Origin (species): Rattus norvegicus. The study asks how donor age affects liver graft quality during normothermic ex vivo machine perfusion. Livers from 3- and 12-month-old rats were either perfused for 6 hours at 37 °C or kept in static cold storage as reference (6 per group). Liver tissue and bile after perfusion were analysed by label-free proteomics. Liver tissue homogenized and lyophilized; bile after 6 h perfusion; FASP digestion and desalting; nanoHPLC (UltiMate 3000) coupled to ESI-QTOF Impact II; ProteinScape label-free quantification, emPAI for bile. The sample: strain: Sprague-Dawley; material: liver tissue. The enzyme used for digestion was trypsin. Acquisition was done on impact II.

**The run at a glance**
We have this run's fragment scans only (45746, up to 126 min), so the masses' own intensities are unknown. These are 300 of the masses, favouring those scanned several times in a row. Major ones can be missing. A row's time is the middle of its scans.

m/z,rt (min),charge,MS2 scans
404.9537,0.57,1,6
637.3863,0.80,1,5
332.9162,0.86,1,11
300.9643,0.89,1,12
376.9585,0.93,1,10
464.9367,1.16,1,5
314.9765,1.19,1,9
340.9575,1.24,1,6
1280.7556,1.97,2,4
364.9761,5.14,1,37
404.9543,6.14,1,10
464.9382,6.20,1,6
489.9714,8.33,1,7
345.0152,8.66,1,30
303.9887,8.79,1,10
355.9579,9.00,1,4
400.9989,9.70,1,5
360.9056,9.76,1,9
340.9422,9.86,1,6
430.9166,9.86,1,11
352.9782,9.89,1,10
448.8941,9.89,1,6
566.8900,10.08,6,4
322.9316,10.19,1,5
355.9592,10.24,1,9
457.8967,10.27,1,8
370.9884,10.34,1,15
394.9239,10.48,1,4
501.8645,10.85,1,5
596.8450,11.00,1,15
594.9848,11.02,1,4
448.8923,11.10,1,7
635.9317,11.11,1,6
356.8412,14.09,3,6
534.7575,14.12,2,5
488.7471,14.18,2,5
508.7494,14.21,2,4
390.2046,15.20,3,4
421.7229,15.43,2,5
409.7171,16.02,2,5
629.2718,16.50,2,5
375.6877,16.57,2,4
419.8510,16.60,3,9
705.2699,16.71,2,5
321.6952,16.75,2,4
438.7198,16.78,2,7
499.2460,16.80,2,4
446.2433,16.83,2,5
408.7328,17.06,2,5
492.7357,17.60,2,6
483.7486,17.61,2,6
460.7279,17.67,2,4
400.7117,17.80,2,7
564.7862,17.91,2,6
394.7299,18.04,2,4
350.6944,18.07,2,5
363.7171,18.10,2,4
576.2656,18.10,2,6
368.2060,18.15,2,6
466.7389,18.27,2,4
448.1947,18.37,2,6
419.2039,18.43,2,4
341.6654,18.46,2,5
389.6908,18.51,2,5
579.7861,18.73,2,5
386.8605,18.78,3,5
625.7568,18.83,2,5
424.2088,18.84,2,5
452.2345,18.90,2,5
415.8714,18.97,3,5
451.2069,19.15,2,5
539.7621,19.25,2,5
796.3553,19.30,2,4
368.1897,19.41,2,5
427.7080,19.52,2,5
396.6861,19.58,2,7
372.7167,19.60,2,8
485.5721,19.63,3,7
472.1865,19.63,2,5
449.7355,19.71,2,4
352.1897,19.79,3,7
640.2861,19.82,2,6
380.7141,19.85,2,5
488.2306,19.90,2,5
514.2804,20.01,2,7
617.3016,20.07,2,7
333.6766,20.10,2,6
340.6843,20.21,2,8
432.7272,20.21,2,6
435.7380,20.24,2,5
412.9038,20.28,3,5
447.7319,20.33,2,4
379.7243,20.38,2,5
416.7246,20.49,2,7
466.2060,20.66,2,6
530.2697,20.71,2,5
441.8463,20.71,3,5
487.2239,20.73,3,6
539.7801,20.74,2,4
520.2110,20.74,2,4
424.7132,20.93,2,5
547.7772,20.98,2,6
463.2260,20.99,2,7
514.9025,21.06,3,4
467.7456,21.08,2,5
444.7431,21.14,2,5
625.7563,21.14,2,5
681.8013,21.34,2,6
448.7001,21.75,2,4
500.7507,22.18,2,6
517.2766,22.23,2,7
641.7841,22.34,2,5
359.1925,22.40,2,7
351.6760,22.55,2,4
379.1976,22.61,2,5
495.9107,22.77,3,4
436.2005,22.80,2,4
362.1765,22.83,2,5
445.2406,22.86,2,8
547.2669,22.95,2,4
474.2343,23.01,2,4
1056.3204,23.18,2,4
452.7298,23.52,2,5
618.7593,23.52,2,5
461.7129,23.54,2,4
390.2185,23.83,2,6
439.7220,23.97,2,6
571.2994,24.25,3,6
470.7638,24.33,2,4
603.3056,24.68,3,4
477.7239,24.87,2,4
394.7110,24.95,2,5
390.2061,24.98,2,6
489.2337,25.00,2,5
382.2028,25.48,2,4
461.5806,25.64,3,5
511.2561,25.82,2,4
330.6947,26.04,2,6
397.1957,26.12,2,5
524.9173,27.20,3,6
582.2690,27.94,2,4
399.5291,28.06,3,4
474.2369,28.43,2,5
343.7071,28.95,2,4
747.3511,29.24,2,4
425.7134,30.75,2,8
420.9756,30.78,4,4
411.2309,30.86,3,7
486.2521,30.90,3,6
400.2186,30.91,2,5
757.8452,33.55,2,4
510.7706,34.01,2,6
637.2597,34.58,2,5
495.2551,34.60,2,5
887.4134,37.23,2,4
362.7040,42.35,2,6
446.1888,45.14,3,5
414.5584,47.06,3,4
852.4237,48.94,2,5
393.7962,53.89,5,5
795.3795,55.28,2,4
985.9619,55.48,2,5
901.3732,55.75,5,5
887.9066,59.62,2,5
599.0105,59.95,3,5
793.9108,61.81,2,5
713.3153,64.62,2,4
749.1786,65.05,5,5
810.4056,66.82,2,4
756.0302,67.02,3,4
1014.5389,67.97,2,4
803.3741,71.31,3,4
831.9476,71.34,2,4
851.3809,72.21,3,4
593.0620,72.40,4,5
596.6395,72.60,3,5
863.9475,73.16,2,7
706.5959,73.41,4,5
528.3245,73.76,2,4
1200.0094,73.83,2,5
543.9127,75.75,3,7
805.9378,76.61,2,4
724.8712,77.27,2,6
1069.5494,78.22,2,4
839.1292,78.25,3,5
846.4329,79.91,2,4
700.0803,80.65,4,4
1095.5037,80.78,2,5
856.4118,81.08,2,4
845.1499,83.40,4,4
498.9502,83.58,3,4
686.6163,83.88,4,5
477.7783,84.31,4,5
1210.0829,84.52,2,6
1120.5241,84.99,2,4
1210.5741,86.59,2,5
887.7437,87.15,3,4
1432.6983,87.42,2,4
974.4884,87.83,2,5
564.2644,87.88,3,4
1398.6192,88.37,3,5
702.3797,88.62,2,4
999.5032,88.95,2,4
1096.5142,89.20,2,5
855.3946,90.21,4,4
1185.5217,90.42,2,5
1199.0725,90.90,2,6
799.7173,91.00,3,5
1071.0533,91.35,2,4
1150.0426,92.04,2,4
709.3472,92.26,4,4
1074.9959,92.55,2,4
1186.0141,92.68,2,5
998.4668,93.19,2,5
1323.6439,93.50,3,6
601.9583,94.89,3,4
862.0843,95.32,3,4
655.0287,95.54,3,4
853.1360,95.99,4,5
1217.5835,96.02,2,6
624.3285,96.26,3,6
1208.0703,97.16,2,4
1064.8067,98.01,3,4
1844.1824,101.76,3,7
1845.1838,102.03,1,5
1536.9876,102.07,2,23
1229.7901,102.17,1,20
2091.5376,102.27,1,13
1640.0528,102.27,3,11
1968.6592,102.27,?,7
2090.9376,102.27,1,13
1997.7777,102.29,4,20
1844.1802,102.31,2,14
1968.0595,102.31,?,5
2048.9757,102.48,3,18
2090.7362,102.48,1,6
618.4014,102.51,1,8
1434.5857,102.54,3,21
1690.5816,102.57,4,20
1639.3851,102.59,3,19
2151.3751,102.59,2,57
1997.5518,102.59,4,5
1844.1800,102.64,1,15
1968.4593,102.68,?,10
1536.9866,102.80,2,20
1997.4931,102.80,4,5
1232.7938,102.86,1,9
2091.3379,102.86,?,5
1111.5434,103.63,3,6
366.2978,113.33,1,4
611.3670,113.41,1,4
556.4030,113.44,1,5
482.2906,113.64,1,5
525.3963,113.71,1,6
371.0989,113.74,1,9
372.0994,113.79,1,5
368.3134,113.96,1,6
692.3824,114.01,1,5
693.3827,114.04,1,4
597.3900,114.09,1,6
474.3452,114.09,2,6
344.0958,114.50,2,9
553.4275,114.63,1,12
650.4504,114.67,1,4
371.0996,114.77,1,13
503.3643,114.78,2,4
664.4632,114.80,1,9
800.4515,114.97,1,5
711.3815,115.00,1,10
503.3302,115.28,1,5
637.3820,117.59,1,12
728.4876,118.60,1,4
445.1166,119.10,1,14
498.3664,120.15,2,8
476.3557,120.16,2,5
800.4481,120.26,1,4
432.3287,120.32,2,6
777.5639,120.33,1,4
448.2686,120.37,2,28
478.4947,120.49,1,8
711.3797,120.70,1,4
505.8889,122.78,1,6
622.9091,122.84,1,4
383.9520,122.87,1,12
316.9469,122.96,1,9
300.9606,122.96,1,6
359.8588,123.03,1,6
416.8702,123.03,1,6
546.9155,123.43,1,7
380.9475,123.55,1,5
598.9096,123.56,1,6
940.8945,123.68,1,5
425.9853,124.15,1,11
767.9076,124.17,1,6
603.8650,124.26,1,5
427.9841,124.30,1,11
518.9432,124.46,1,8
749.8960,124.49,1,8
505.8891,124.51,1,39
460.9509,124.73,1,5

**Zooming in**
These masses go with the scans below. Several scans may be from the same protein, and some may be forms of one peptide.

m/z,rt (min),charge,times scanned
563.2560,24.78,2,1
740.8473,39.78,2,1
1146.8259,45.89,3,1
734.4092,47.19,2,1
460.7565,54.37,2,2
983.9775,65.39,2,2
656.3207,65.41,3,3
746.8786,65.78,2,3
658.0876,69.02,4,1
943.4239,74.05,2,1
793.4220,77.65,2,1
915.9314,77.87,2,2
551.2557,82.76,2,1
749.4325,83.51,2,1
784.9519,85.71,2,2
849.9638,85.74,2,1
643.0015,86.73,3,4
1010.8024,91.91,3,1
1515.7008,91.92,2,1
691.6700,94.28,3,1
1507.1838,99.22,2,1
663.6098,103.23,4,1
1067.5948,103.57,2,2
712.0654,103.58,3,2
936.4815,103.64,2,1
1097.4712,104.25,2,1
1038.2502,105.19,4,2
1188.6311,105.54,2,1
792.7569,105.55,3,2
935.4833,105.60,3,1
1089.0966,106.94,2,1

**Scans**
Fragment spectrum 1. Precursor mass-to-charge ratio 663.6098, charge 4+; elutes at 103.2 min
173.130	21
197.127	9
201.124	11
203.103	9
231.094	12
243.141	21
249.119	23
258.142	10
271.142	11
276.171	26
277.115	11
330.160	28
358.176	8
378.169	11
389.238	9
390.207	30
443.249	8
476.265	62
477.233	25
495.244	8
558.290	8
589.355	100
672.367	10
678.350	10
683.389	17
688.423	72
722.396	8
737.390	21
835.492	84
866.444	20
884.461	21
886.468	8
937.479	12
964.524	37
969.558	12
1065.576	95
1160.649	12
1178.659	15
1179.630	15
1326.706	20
Assigned peaks: 173.130 internal SL-CO | 197.127 internal PV | 201.124 internal SL | 258.142 y2-H2O+ | 276.171 b2+ | 277.115 internal EF | 389.238 y3+ | 443.249 internal LSLE | 476.265 y4+ | 477.233 internal SLEF | 589.355 y5+ | 683.389 b6+ | 688.423 y6+ | 737.390 b13++ | 835.492 y7+ | 866.444 b8-H2O+ | 884.461 b8+ | 964.524 y8+ | 1065.576 y9+ | 1160.649 y10-H2O+ | 1178.659 y10+ | 1326.706 b12+
Leading candidate: FKNPPVNSLSLEFLTEFVISLEK, near certain, 99%

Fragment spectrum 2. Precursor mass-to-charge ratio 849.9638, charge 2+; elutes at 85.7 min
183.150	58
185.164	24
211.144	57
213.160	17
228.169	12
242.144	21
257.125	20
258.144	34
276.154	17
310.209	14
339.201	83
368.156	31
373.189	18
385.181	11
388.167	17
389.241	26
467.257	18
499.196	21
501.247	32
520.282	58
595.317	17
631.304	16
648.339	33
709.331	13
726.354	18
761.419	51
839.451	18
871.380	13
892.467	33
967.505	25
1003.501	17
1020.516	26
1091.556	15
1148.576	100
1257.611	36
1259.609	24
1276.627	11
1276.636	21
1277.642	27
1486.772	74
Assigned peaks: 183.150 internal PL-CO | 185.164 a2+ | 211.144 internal PL | 213.160 b2+ | 257.125 internal QGA | 258.144 y2-H2O+ | 276.154 y2+ | 310.209 b3+ | 339.201 internal PLQ | 373.189 internal QML | 385.181 internal QGAQ | 388.167 internal GAQM | 389.241 y3+ | 467.257 internal PLQGA | 501.247 internal QMLQ | 520.282 y4+ | 595.317 internal PLQGAQ | 631.304 y5-NH3+ | 648.339 y5+ | 761.419 y6+ | 892.467 y7+ | 1003.501 y8-NH3+ | 1020.516 y8+ | 1091.556 y9+ | 1148.576 y10+ | 1259.609 y11-NH3+ | 1276.636 y11+ | 1277.642 y11+ M+1 | 1486.772 y13+
Leading candidate: IVPLQGAQMLQMLEK, near certain, 99%

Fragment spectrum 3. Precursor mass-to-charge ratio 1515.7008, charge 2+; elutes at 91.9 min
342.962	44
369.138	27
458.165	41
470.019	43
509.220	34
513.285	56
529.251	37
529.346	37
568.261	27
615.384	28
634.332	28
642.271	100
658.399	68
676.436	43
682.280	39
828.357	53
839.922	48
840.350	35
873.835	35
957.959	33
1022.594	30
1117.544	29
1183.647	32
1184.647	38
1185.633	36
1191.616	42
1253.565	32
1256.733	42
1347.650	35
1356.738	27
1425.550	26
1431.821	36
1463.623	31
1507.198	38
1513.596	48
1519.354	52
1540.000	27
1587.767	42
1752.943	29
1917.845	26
Assigned peaks: 369.138 b4-NH3+ | 529.346 y4+ | 828.357 b9+ | 1183.647 y9+ | 1184.647 y9+ M+1 | 1507.198 parent-NH3++ | 1587.767 y13+
Leading candidate: QAGEAAGGWTGQESLSDSDPEIWELLQR, toss-up, 60%

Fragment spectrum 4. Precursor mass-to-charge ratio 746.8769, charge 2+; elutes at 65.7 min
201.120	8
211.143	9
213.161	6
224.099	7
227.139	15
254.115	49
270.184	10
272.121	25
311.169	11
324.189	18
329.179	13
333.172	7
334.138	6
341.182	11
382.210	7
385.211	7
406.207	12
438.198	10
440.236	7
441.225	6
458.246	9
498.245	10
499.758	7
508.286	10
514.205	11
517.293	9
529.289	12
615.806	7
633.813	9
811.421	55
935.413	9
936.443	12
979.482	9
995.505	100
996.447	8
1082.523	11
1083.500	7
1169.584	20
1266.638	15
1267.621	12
Assigned peaks: 211.143 internal LP | 227.139 b2+ | 324.189 b3+ | 385.211 internal LPSS | 406.207 y7++ | 441.225 y3-NH3+ | 458.246 y3+ | 529.289 y4+ | 633.813 y12++ | 811.421 y7+ | 995.505 y9+ | 1082.523 y10+ | 1169.584 y11+ | 1266.638 y12+
Leading candidate: (ac)-ALPSSPSPGQAPWR, near certain, 99%

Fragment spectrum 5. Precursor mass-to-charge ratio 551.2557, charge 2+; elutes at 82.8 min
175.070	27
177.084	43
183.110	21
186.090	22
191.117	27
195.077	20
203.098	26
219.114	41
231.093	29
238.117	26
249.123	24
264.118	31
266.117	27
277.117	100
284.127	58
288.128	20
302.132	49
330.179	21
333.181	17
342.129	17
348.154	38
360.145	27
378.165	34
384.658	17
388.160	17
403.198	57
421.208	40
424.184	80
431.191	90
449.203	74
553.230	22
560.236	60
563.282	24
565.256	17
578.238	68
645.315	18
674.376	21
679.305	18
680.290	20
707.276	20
Assigned peaks: 177.084 y2+ | 203.098 a2+ | 231.093 b2+ | 264.118 y3+ | 284.127 b3-H2O+ | 302.132 b3+ | 348.154 internal AFE | 421.208 a4+ | 424.184 internal FEF | 431.191 b4-H2O+ | 449.203 b4+ | 560.236 b5-H2O+ | 578.238 b5+
Leading candidate: ETAFEFLSSA, near certain, 99%

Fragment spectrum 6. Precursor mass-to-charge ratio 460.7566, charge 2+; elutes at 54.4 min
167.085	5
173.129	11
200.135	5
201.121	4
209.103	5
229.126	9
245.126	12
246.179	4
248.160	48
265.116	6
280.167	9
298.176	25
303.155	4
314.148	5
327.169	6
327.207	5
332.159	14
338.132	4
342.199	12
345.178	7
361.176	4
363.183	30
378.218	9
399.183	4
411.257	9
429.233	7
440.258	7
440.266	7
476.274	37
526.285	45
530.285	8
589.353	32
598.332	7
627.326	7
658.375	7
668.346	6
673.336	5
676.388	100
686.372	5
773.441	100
Assigned peaks: 173.129 internal SL-CO | 201.121 internal SL | 245.126 b2+ | 248.160 y2+ | 280.167 internal PSL-H2O | 298.176 internal PSL | 314.148 b3-H2O+ | 332.159 b3+ | 342.199 internal LLD | 345.178 y3-H2O+ | 363.183 y3+ | 378.218 y7-H2O++ | 411.257 internal PSLL | 429.233 internal SLLD | 476.274 y4+ | 526.285 internal PSLLD | 589.353 y5+ | 658.375 y6-H2O+ | 676.388 y6+ | 773.441 y7+
Leading candidate: FPSLLDTK, near certain, 99%

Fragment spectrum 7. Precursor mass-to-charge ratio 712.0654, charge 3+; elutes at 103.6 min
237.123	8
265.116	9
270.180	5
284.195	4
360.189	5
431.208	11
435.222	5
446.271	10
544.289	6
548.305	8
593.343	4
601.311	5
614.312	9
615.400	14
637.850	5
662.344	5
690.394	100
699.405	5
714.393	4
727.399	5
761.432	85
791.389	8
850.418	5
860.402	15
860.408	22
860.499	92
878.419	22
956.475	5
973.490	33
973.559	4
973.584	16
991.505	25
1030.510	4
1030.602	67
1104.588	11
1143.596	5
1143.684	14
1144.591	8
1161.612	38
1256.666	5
Assigned peaks: 237.123 a2+ | 265.116 b2+ | 270.180 internal GIV | 284.195 internal IGL | 360.189 b3-H2O+ | 431.208 internal PFW | 435.222 b4+ | 446.271 y3+ | 544.289 internal PFWL | 548.305 b5+ | 593.343 y4+ | 662.344 b6+ | 690.394 y5+ | 761.432 y6+ | 791.389 b7+ | 860.408 b8-H2O+ | 860.499 y7+ | 878.419 b8+ | 973.490 b9-H2O+ | 973.584 y8+ | 991.505 b9+ | 1030.602 y9+ | 1104.588 b10+ | 1143.596 b11-H2O+ | 1143.684 y10+ | 1144.591 b11-NH3+ | 1161.612 b11+
Leading candidate: YTIGLNESLLGIVAPFWLK, near certain, 99%

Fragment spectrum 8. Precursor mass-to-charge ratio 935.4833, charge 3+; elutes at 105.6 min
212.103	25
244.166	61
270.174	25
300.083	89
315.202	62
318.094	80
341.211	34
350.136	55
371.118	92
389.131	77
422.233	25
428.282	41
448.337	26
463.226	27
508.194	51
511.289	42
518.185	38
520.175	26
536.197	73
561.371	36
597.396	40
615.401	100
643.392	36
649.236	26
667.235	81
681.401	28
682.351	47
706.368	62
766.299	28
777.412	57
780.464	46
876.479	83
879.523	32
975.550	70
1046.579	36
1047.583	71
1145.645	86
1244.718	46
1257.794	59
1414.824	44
Assigned peaks: 212.103 internal NP | 244.166 y2+ | 300.083 b3-H2O+ | 315.202 y3+ | 318.094 b3+ | 350.136 internal AYD | 371.118 b4-H2O+ | 389.131 b4+ | 428.282 y4+ | 511.289 internal PLTAQ | 518.185 b5-H2O+ | 536.197 b5+ | 649.236 b6-H2O+ | 667.235 b6+ | 706.368 y6+ | 766.299 b7+ | 777.412 y7+ | 876.479 y8+ | 975.550 y9+ | 1046.579 y10+ | 1145.645 y11+ | 1244.718 y12+ | 1414.824 y14+
Leading candidate: DDSAFMVNPLTAQGIVVAVVAYDIAPK, near certain, 99%

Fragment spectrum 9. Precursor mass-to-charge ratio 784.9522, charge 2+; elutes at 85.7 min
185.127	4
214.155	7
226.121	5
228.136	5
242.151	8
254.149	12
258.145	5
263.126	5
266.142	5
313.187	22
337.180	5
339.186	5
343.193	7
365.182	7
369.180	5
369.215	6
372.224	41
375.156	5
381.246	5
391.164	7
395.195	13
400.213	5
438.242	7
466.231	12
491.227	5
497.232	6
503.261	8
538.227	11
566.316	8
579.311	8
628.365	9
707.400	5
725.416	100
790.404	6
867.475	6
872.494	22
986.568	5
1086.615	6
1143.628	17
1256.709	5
Assigned peaks: 185.127 b2+ | 313.187 b3+ | 466.231 internal PPAEA | 579.311 internal PPAEAL | 628.365 y6+ | 707.400 y7-H2O+ | 725.416 y7+ | 872.494 y8+ | 1086.615 y10+ | 1143.628 y11+ | 1256.709 y12+
Leading candidate: ALQLGTLFPPAEALK, near certain, 99%

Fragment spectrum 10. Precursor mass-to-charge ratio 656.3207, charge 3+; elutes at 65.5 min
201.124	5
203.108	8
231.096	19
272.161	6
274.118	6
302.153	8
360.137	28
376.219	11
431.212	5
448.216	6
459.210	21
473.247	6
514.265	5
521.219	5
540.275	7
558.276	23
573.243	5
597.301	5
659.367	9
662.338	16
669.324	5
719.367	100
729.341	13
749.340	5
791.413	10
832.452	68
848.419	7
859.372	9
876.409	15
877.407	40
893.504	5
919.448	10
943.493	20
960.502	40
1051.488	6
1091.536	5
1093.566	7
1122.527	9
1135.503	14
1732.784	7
Assigned peaks: 231.096 b2+ | 360.137 b3+ | 376.219 y3+ | 431.212 a4+ | 459.210 b4+ | 521.219 internal NFMQ | 558.276 b5+ | 662.338 y6+ | 719.367 y7+ | 729.341 b7+ | 832.452 y8+ | 848.419 a8+ | 859.372 b8-NH3+ | 876.409 b8+ | 943.493 y9-NH3+ | 960.502 y9+ | 1091.536 y10+ | 1135.503 b10+
Leading candidate: TEEVVGNFMQIGSQATQK, near certain, 99%

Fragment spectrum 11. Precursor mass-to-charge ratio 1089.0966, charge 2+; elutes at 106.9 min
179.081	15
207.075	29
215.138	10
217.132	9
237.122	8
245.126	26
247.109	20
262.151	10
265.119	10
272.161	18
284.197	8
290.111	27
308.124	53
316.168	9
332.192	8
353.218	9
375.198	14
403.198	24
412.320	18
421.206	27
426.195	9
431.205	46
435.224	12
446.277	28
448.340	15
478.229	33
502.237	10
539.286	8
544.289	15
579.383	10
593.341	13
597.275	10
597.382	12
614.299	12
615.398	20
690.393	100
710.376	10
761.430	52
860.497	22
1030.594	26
Relative to scan 7, this peptide measures about 43.00 Da heavier. The peaks in common include that scan's y3+, y4+, y5+, y6+, y7+ and y9+. Moved by the same mass: that scan's b2+ to 308.124, b4+ to 478.229.
Assigned peaks: 179.081 a1+ | 207.075 b1+ | 215.138 internal TI | 217.132 internal PF-CO | 245.126 internal PF | 272.161 internal TIG | 284.197 internal IGL | 290.111 b2-H2O+ | 308.124 b2+ | 403.198 b3-H2O+ | 421.206 b3+ | 431.205 internal PFW | 446.277 y3+ | 478.229 b4+ | 544.289 internal PFWL | 593.341 y4+ | 690.393 y5+ | 761.430 y6+ | 860.497 y7+ | 1030.594 y9+
Leading candidate: (carb)-YTIGLNESLLGIVAPFWLK, very likely, 90%

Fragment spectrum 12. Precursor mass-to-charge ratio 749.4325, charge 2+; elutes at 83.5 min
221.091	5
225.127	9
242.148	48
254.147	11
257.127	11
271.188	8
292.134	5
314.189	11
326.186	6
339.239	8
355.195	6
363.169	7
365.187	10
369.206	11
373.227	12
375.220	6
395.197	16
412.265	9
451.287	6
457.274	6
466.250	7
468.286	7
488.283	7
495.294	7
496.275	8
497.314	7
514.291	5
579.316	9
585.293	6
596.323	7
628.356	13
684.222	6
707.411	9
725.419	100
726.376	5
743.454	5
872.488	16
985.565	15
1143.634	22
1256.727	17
Relative to scan 9, this peptide measures about 71.04 Da lighter. Shared peaks include that scan's y6+, y7+, y8+, y11+ and y12+. Moved by the same mass: that scan's b3+ to 242.148 (b2+ here).
Assigned peaks: 225.127 b2-NH3+ | 242.148 b2+ | 495.294 b5-H2O+ | 496.275 b5-NH3+ | 514.291 y5-NH3+ | 628.356 y6+ | 707.411 y7-H2O+ | 725.419 y7+ | 872.488 y8+ | 985.565 y9+ | 1143.634 y11+ | 1256.727 y12+
Leading candidate: LQLGTLFPPAEALK, very likely, 90%

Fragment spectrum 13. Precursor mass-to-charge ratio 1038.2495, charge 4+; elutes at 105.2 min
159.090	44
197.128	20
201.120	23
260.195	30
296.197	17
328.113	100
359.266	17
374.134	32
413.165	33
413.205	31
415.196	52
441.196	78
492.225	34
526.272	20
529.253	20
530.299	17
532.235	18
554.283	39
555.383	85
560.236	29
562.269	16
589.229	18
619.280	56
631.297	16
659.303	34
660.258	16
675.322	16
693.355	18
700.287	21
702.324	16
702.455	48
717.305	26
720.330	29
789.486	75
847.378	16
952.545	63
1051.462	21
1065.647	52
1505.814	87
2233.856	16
Assigned peaks: 159.090 imm. W | 197.128 internal VP | 201.120 a2+ | 260.195 y2+ | 296.197 internal PVV | 328.113 internal PDD | 359.266 y3+ | 413.165 internal PEGE | 415.196 b3+ | 441.196 internal PDDL | 492.225 internal WFGT | 554.283 internal PDDLL | 555.383 y5+ | 560.236 internal PEGEF | 562.269 b4+ | 619.280 b5+ | 659.303 internal PEGEFV | 702.324 b6-H2O+ | 702.455 y6+ | 720.330 b6+ | 789.486 y7+ | 952.545 y8+ | 1065.647 y9+ | 1505.814 y13+
Leading candidate: DIWFGTPEGEFVSMGVISDGNSYGVPDDLLYSFPVVIK, very likely, 90%

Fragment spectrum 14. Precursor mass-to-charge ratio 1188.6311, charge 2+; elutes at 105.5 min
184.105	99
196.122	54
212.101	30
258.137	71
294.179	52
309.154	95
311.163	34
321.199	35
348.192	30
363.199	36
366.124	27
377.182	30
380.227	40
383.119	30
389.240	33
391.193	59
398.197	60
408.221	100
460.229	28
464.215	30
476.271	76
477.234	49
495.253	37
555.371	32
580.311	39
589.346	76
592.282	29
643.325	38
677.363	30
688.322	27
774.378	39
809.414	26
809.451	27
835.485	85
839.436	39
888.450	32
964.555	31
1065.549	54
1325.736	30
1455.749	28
Relative to scan 1, this peptide measures about 275.16 Da lighter. Shared peaks include scan 1's y3+, y4+, y5+ and y7+. Shifted by that mass: that scan's b6+ to 408.221 (b4+ here).
Assigned peaks: 184.105 a2+ | 212.101 b2+ | 294.179 internal PPV | 309.154 b3+ | 380.227 a4+ | 389.240 y3+ | 391.193 b4-NH3+ | 408.221 b4+ | 476.271 y4+ | 477.234 internal SLEF | 495.253 internal PPVNS | 589.346 y5+ | 592.282 b6-NH3+ | 809.414 b8+ | 835.485 y7+ | 1325.736 y11+
Leading candidate: NPPVNSLSLEFLTEFVISLEK, very likely, 90%

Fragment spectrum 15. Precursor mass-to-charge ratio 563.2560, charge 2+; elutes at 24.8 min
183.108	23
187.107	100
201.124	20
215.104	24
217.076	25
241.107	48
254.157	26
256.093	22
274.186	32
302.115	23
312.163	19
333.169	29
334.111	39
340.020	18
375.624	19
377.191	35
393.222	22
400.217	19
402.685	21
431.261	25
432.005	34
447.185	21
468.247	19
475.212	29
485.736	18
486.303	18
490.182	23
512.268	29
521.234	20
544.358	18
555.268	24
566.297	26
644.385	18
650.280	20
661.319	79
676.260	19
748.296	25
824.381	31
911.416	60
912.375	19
Assigned peaks: 187.107 a2+ | 215.104 b2+ | 447.185 b4-H2O+ | 661.319 y7+ | 676.260 b7-H2O+ | 824.381 y8+ | 911.416 y9+
Leading candidate: DVSYGDGVGEK, likely, 70%

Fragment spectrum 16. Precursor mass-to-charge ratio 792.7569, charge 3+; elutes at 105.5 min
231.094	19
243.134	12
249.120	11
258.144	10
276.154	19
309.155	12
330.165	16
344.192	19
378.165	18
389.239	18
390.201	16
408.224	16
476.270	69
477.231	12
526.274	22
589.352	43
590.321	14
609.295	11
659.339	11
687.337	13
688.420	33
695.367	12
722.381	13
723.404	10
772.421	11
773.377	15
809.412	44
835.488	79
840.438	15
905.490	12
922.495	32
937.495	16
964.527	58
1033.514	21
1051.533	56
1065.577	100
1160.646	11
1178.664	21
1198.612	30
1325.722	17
The same neutral mass as scan 14, in a different charge state and at about the same time. Shared peaks include that scan's b3+, b4+, b8+, y3+, y4+, y5+, y7+ and y11+.
Assigned peaks: 231.094 internal TE | 243.134 internal LE | 258.144 y2-H2O+ | 276.154 y2+ | 309.155 b3+ | 330.165 internal SLE | 378.165 internal TEF | 389.239 y3+ | 390.201 internal LEF | 408.224 b4+ | 476.270 y4+ | 477.231 internal SLEF | 589.352 y5+ | 609.295 b6+ | 688.420 y6+ | 722.381 b7+ | 809.412 b8+ | 835.488 y7+ | 922.495 b9+ | 964.527 y8+ | 1051.533 b10+ | 1065.577 y9+ | 1160.646 y10-H2O+ | 1178.664 y10+ | 1198.612 b11+ | 1325.722 y11+
Leading candidate: NPPVNSLSLEFLTEFVISLEK, near certain, 99%

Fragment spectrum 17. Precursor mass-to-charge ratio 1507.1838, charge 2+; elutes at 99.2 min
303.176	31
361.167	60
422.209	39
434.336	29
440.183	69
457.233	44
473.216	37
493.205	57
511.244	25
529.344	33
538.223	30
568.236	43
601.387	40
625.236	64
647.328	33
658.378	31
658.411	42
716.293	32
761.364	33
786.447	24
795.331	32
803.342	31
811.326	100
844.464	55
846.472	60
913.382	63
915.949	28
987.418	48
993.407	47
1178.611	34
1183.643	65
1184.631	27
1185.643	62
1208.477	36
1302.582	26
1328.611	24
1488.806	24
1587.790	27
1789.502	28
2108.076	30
Assigned peaks: 303.176 y2+ | 440.183 b5+ | 473.216 internal WTGQ | 493.205 b6-H2O+ | 529.344 y4+ | 568.236 b7+ | 658.378 y5+ | 811.326 b9+ | 844.464 y6+ | 1183.643 y9+ | 1208.477 b13-H2O+
Leading candidate: (pyro)-QAGEAAGGWTGQESLSDSDPEIWELLQR, very likely, 90%

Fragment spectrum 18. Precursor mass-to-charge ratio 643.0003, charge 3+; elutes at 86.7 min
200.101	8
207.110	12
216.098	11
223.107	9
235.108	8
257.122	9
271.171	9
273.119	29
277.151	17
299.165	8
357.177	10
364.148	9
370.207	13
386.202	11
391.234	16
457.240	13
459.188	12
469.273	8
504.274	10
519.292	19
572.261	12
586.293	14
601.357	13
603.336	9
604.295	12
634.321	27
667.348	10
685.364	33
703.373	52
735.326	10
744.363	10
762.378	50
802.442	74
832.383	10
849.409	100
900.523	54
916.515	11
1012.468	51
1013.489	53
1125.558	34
Assigned peaks: 200.101 b2+ | 207.110 internal SF-CO | 216.098 internal SQ | 235.108 internal SF | 257.122 b3+ | 277.151 internal IY | 357.177 internal DQI | 370.207 b4+ | 391.234 y3+ | 469.273 b5+ | 519.292 y4+ | 604.295 y10-NH3++ | 634.321 y5+ | 685.364 b7-H2O+ | 703.373 b7+ | 744.363 y6-H2O+ | 762.378 y6+ | 802.442 b8+ | 832.383 y7-NH3+ | 849.409 y7+ | 1012.468 y8+ | 1125.558 y9+
Leading candidate: AQGLVSFVIYSQDQIMK, near certain, 99%

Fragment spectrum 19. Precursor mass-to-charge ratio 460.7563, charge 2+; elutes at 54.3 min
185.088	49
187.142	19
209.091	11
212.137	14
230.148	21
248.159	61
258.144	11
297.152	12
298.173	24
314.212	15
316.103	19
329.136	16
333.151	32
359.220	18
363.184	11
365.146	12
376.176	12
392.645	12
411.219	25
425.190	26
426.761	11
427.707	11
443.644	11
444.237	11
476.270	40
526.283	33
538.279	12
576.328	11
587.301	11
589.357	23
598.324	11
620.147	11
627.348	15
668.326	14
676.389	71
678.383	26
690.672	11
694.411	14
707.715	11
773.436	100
Same precursor as scan 6 and at about the same time. Shared peaks include scan 6's y2+, y3+, y4+, y5+, y6+ and y7+.
Assigned peaks: 230.148 y2-H2O+ | 248.159 y2+ | 298.173 internal PSL | 363.184 y3+ | 476.270 y4+ | 526.283 internal PSLLD | 589.357 y5+ | 676.389 y6+ | 773.436 y7+
Leading candidate: FPSLLDTK, near certain, 99%

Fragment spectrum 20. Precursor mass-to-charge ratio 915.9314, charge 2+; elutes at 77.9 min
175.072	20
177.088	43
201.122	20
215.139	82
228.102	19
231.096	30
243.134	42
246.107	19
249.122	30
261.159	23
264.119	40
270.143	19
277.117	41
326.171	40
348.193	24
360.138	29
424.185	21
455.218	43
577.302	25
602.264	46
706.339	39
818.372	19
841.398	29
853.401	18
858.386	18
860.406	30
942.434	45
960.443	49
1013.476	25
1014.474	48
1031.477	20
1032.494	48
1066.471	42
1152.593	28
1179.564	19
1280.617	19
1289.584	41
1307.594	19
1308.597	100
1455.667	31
Relative to scan 5, this peptide measures about 729.35 Da heavier. Shared peaks include that scan's y2+ and y3+. Shifted by that mass: scan 5's b2+ to 960.443 (b8+ here), b3+ to 1031.477 (b9+ here), b5+ to 1307.594 (b11+ here).
Assigned peaks: 175.072 internal SS | 177.088 y2+ | 201.122 internal LS | 215.139 a2+ | 231.096 internal TE | 243.134 b2+ | 246.107 y3-H2O+ | 249.122 internal FE-CO | 261.159 internal FL | 264.119 y3+ | 277.117 internal FE | 326.171 b3-H2O+ | 360.138 internal TEE | 424.185 internal FEF | 455.218 b4-H2O+ | 602.264 b5+ | 841.398 b7-H2O+ | 853.401 y8-H2O+ | 942.434 b8-H2O+ | 960.443 b8+ | 1013.476 b9-H2O+ | 1014.474 b9-NH3+ | 1031.477 b9+ | 1289.584 b11-H2O+ | 1307.594 b11+
Leading candidate: ELTEEKETAFEFLSSA, very likely, 90%

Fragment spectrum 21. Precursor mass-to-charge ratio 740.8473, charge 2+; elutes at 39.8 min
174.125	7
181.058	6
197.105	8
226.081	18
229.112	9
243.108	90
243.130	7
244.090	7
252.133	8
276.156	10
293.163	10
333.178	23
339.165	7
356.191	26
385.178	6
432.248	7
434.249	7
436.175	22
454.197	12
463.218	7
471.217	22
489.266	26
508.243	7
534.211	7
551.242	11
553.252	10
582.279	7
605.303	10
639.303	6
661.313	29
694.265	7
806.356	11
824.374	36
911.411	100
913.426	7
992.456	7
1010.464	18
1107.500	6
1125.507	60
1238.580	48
Assigned peaks: 226.081 b2-NH3+ | 243.108 b2+ | 276.156 y2+ | 333.178 y3+ | 339.165 b3-NH3+ | 356.191 b3+ | 432.248 y4+ | 454.197 b4-NH3+ | 471.217 b4+ | 489.266 y5+ | 553.252 b5-NH3+ | 639.303 b6-H2O+ | 661.313 y7+ | 806.356 y8-H2O+ | 824.374 y8+ | 911.411 y9+ | 992.456 y10-H2O+ | 1010.464 y10+ | 1107.500 y11-H2O+ | 1125.507 y11+ | 1238.580 y12+
Leading candidate: NQLDVSYGDGVGEK, near certain, 99%

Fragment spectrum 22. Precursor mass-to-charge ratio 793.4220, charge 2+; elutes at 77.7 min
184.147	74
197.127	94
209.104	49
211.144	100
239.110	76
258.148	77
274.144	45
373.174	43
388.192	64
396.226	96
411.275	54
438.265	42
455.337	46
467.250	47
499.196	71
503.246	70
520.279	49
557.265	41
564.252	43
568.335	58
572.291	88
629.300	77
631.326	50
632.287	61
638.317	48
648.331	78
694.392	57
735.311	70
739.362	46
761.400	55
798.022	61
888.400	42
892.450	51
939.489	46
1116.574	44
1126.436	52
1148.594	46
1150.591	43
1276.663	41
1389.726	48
Compared with scan 2, this peptide measures about 113.08 Da lighter. Shared peaks include that scan's y4+, y5+, y7+, y10+ and y11+. Shifted by that mass: that scan's b3+ to 197.127 (b2+ here).
Assigned peaks: 197.127 b2+ | 258.148 y2-H2O+ | 396.226 internal PLQG | 438.265 b4+ | 503.246 y4-NH3+ | 520.279 y4+ | 648.331 y5+ | 694.392 b7+ | 892.450 y7+ | 1148.594 y10+ | 1276.663 y11+ | 1389.726 y12+
Leading candidate: VPLQGAQMLQMLEK, likely, 70%

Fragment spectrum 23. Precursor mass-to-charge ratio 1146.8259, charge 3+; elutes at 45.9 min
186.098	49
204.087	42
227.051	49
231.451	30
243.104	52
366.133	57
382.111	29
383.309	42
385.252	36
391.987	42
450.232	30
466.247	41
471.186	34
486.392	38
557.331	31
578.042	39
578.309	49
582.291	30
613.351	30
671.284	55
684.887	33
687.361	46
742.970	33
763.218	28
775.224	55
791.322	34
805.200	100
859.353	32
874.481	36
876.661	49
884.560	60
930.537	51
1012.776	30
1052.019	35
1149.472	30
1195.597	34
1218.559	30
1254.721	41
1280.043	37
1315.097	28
Assigned peaks: none made
Leading candidate: no confident match

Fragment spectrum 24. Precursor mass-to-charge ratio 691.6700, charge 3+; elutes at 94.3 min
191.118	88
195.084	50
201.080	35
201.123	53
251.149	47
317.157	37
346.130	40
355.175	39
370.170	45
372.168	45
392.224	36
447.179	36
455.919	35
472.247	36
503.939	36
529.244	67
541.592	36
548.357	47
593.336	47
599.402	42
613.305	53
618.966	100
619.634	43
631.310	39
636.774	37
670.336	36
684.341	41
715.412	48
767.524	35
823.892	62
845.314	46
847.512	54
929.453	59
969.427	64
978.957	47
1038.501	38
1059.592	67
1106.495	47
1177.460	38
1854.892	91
Assigned peaks: 191.118 a2+ | 969.427 y9+ | 1106.495 y10+ | 1854.892 y16+
Leading candidate: AFPLFMFLHGGYWQSGSK, toss-up, 60%

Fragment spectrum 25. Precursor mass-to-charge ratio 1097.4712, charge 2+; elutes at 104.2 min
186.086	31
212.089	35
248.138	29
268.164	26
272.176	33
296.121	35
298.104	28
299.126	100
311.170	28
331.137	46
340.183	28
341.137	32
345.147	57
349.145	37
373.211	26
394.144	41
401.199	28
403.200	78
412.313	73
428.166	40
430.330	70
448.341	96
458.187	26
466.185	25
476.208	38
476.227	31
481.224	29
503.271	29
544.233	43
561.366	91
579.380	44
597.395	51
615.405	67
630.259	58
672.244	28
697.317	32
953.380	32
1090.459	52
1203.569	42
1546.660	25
Assigned peaks: 186.086 b3+ | 403.200 y5+ | 630.259 b9-H2O+ | 1090.459 y10+ | 1203.569 y11+ | 1546.660 y14+
Leading candidate: GGAGGGFGSPMDIFDMFFGGGGR, toss-up, 60%

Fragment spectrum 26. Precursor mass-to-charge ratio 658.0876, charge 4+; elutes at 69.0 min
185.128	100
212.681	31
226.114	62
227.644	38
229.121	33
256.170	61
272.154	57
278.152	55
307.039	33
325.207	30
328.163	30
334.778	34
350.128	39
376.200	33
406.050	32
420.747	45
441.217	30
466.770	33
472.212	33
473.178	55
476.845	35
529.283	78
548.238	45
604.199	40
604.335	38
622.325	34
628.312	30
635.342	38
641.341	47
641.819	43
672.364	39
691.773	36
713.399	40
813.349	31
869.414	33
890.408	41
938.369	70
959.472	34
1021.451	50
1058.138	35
Assigned peaks: 185.128 b2+ | 278.152 y2+ | 622.325 y10++ | 713.399 b6+
Leading candidate: ALVDKWPDFNTVVVRPQEQEMK, toss-up, 60%

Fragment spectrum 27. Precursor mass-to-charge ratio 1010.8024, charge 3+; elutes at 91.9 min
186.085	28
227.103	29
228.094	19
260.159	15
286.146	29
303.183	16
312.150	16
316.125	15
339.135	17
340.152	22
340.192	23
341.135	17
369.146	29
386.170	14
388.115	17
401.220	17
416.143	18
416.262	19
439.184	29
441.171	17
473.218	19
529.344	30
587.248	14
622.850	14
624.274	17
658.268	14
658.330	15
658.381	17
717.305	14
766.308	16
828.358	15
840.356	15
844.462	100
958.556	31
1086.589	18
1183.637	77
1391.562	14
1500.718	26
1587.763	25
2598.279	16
Compared with scan 17, this peptide measures about 17.03 Da heavier. Recurring here: that scan's y2+, y4+, y5+, y6+ and y9+. Shifted by that mass: that scan's b9+ to 828.358.
Assigned peaks: 186.085 internal GQ | 227.103 internal PE | 286.146 y2-NH3+ | 303.183 y2+ | 316.125 internal WE | 369.146 b4-NH3+ | 386.170 b4+ | 416.262 y3+ | 529.344 y4+ | 624.274 b8-H2O+ | 658.381 y5+ | 828.358 b9+ | 844.462 y6+ | 1086.589 y8+ | 1183.637 y9+ | 1500.718 y12+ | 1587.763 y13+
Leading candidate: QAGEAAGGWTGQESLSDSDPEIWELLQR, very likely, 90%

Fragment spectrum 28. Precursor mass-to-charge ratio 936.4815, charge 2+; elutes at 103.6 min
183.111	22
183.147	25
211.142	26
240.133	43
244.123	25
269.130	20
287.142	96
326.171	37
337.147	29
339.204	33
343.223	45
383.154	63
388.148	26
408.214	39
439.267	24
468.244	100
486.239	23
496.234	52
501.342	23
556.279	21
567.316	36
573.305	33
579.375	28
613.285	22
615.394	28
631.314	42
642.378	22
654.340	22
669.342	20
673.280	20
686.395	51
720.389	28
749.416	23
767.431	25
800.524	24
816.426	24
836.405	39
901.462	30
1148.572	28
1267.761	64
Assigned peaks: 269.130 b2-H2O+ | 287.142 b2+ | 631.314 y5-NH3+ | 1148.572 y10+
Leading candidate: (ac)-MIVPLQGAQMLQMLEK, toss-up, 60%

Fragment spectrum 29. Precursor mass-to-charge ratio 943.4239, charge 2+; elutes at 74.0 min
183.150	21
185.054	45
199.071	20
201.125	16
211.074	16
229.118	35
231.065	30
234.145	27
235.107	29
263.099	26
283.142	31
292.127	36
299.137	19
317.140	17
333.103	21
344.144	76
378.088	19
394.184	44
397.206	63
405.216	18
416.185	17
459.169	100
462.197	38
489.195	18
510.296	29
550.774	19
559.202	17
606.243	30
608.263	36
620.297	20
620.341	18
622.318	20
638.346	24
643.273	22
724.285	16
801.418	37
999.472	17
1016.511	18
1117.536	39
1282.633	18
Assigned peaks: 201.125 internal DL-CO | 229.118 internal DL | 231.065 b2+ | 234.145 y2+ | 292.127 internal YQ | 344.144 b3+ | 397.206 y3+ | 405.216 internal YQI | 459.169 b4+ | 510.296 y4+ | 550.774 y9-NH3++ | 606.243 b5+ | 620.341 y5-H2O+ | 638.346 y5+ | 801.418 y6+ | 999.472 y8-NH3+ | 1016.511 y8+ | 1117.536 y9+
Leading candidate: DDLDFYTNTYQIYSK, near certain, 99%

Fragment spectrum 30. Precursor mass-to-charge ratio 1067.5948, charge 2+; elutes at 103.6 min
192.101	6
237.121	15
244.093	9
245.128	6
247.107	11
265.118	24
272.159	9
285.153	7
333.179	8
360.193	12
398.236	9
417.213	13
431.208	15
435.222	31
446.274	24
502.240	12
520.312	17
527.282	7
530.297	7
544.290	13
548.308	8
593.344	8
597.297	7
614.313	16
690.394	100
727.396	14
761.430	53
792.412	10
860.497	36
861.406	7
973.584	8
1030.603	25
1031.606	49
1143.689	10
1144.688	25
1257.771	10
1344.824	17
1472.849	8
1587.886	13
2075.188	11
The same neutral mass as scan 7, at another charge and at about the same time. The peaks in common include that scan's y3+, y4+, y5+, y6+, y7+, y8+, y9+ and y10+.
Assigned peaks: 237.121 a2+ | 244.093 internal NE | 245.128 internal PF | 247.107 b2-H2O+ | 265.118 b2+ | 272.159 internal TIG | 285.153 internal GLN | 360.193 b3-H2O+ | 398.236 internal IGLN | 417.213 b4-H2O+ | 431.208 internal PFW | 435.222 b4+ | 446.274 y3+ | 502.240 internal APFW | 520.312 a5+ | 530.297 b5-H2O+ | 544.290 internal PFWL | 548.308 b5+ | 593.344 y4+ | 690.394 y5+ | 761.430 y6+ | 860.497 y7+ | 973.584 y8+ | 1030.603 y9+ | 1143.689 y10+ | 1472.849 y13+
Leading candidate: YTIGLNESLLGIVAPFWLK, near certain, 99%

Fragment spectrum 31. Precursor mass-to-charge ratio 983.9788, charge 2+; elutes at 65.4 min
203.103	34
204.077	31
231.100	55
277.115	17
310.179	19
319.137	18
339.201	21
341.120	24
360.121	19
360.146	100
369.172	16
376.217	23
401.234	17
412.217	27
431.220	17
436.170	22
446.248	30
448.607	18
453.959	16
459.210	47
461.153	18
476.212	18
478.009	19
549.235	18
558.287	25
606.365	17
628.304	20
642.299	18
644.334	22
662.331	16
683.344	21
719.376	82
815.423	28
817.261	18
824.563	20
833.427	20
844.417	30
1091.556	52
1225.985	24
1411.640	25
Same neutral mass as scan 10, at another charge and at about the same time. Shared peaks include that scan's b2+, b3+, b4+, b5+, y3+, y7+ and y10+.
Assigned peaks: 203.103 a2+ | 231.100 b2+ | 360.146 b3+ | 376.217 y3+ | 431.220 a4+ | 459.210 b4+ | 558.287 b5+ | 644.334 y6-H2O+ | 719.376 y7+ | 815.423 y8-NH3+ | 1091.556 y10+
Leading candidate: TEEVVGNFMQIGSQATQK, very likely, 90%

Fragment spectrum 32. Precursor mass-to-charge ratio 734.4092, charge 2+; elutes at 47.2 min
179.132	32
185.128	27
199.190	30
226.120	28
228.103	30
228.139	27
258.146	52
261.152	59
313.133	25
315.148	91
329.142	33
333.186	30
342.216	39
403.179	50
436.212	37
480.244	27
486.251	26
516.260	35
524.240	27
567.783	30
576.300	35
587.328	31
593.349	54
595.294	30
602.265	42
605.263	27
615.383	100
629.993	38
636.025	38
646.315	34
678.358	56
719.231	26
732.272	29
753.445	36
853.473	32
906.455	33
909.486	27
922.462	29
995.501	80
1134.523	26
Assigned peaks: 261.152 y2+ | 403.179 internal SSLD | 516.260 b5+ | 615.383 y6+ | 853.473 y8+ | 906.455 b9-H2O+ | 995.501 b10+
Leading candidate: LSSLDVTHAALVNK, very likely, 90%

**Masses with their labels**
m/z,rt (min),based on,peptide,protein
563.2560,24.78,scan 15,DVSYGDGVGEK (uncertain),"Afmid, if the peptide is right"
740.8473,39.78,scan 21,NQLDVSYGDGVGEK,Afmid
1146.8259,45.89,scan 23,unassigned,-
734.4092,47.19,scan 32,LSSLDVTHAALVNK,Glyat
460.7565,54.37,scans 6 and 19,FPSLLDTK,Glyat
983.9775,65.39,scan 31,TEEVVGNFMQIGSQATQK,Afmid
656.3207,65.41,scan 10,TEEVVGNFMQIGSQATQK,Afmid
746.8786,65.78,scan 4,(ac)-ALPSSPSPGQAPWR,Afmid
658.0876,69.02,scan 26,ALVDKWPDFNTVVVRPQEQEMK (uncertain),"Glyat, if the peptide is right"
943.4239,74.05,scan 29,DDLDFYTNTYQIYSK,Glyat
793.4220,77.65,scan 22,VPLQGAQMLQMLEK (uncertain),"Glyat, if the peptide is right"
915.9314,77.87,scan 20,ELTEEKETAFEFLSSA,Mdh1
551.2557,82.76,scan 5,ETAFEFLSSA,Mdh1
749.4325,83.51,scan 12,LQLGTLFPPAEALK,Eci1
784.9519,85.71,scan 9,ALQLGTLFPPAEALK,Eci1
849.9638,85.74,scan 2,IVPLQGAQMLQMLEK,Glyat
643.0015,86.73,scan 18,AQGLVSFVIYSQDQIMK,Glyat
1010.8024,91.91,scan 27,QAGEAAGGWTGQESLSDSDPEIWELLQR,Shmt2
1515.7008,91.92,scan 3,QAGEAAGGWTGQESLSDSDPEIWELLQR (uncertain),"Shmt2, if the peptide is right"
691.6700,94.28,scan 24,AFPLFMFLHGGYWQSGSK (uncertain),"Afmid, if the peptide is right"
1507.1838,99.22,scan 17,(pyro)-QAGEAAGGWTGQESLSDSDPEIWELLQR,Shmt2
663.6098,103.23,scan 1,FKNPPVNSLSLEFLTEFVISLEK,Eci1
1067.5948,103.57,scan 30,YTIGLNESLLGIVAPFWLK,Eci1
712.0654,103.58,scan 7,YTIGLNESLLGIVAPFWLK,Eci1
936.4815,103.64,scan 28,(ac)-MIVPLQGAQMLQMLEK (uncertain),"Glyat, if the peptide is right"
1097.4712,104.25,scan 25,GGAGGGFGSPMDIFDMFFGGGGR (uncertain),"Dnaja1, if the peptide is right"
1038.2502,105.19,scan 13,DIWFGTPEGEFVSMGVISDGNSYGVPDDLLYSFPVVIK,Mdh1
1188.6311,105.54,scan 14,NPPVNSLSLEFLTEFVISLEK,Eci1
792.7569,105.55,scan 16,NPPVNSLSLEFLTEFVISLEK,Eci1
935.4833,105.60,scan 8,DDSAFMVNPLTAQGIVVAVVAYDIAPK,Afmid
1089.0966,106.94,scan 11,(carb)-YTIGLNESLLGIVAPFWLK,Eci1

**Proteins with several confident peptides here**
- Scans 1, 7, 9, 11, 12, 14, 16 and 30: 5 peptides of Enoyl-CoA delta isomerase 1, mitochondrial (Eci1, P23965). These scans cover residues 49-71, 159-177 and 192-206 of its 289 residues.
- Scans 2, 6, 18, 19, 29 and 32: 5 peptides of Glycine N-acyltransferase (Glyat, Q5PQT3). These scans cover residues 2-16, 67-81, 144-151, 170-183 and 239-255 of its 296 residues. Scans 22, 26 and 28 may belong here too.
- Scans 4, 8, 10, 21 and 31: 4 peptides of Kynurenine formamidase (Afmid, M0RC77). These scans cover residues 2-15, 37-54, 61-74 and 104-130 of its 306 residues. Scans 15 and 24 may belong here too.
- Scans 5, 13 and 20: 3 peptides of Malate dehydrogenase, cytoplasmic (Mdh1, O88989). These scans cover residues 256-293 and 319-334 of its 334 residues.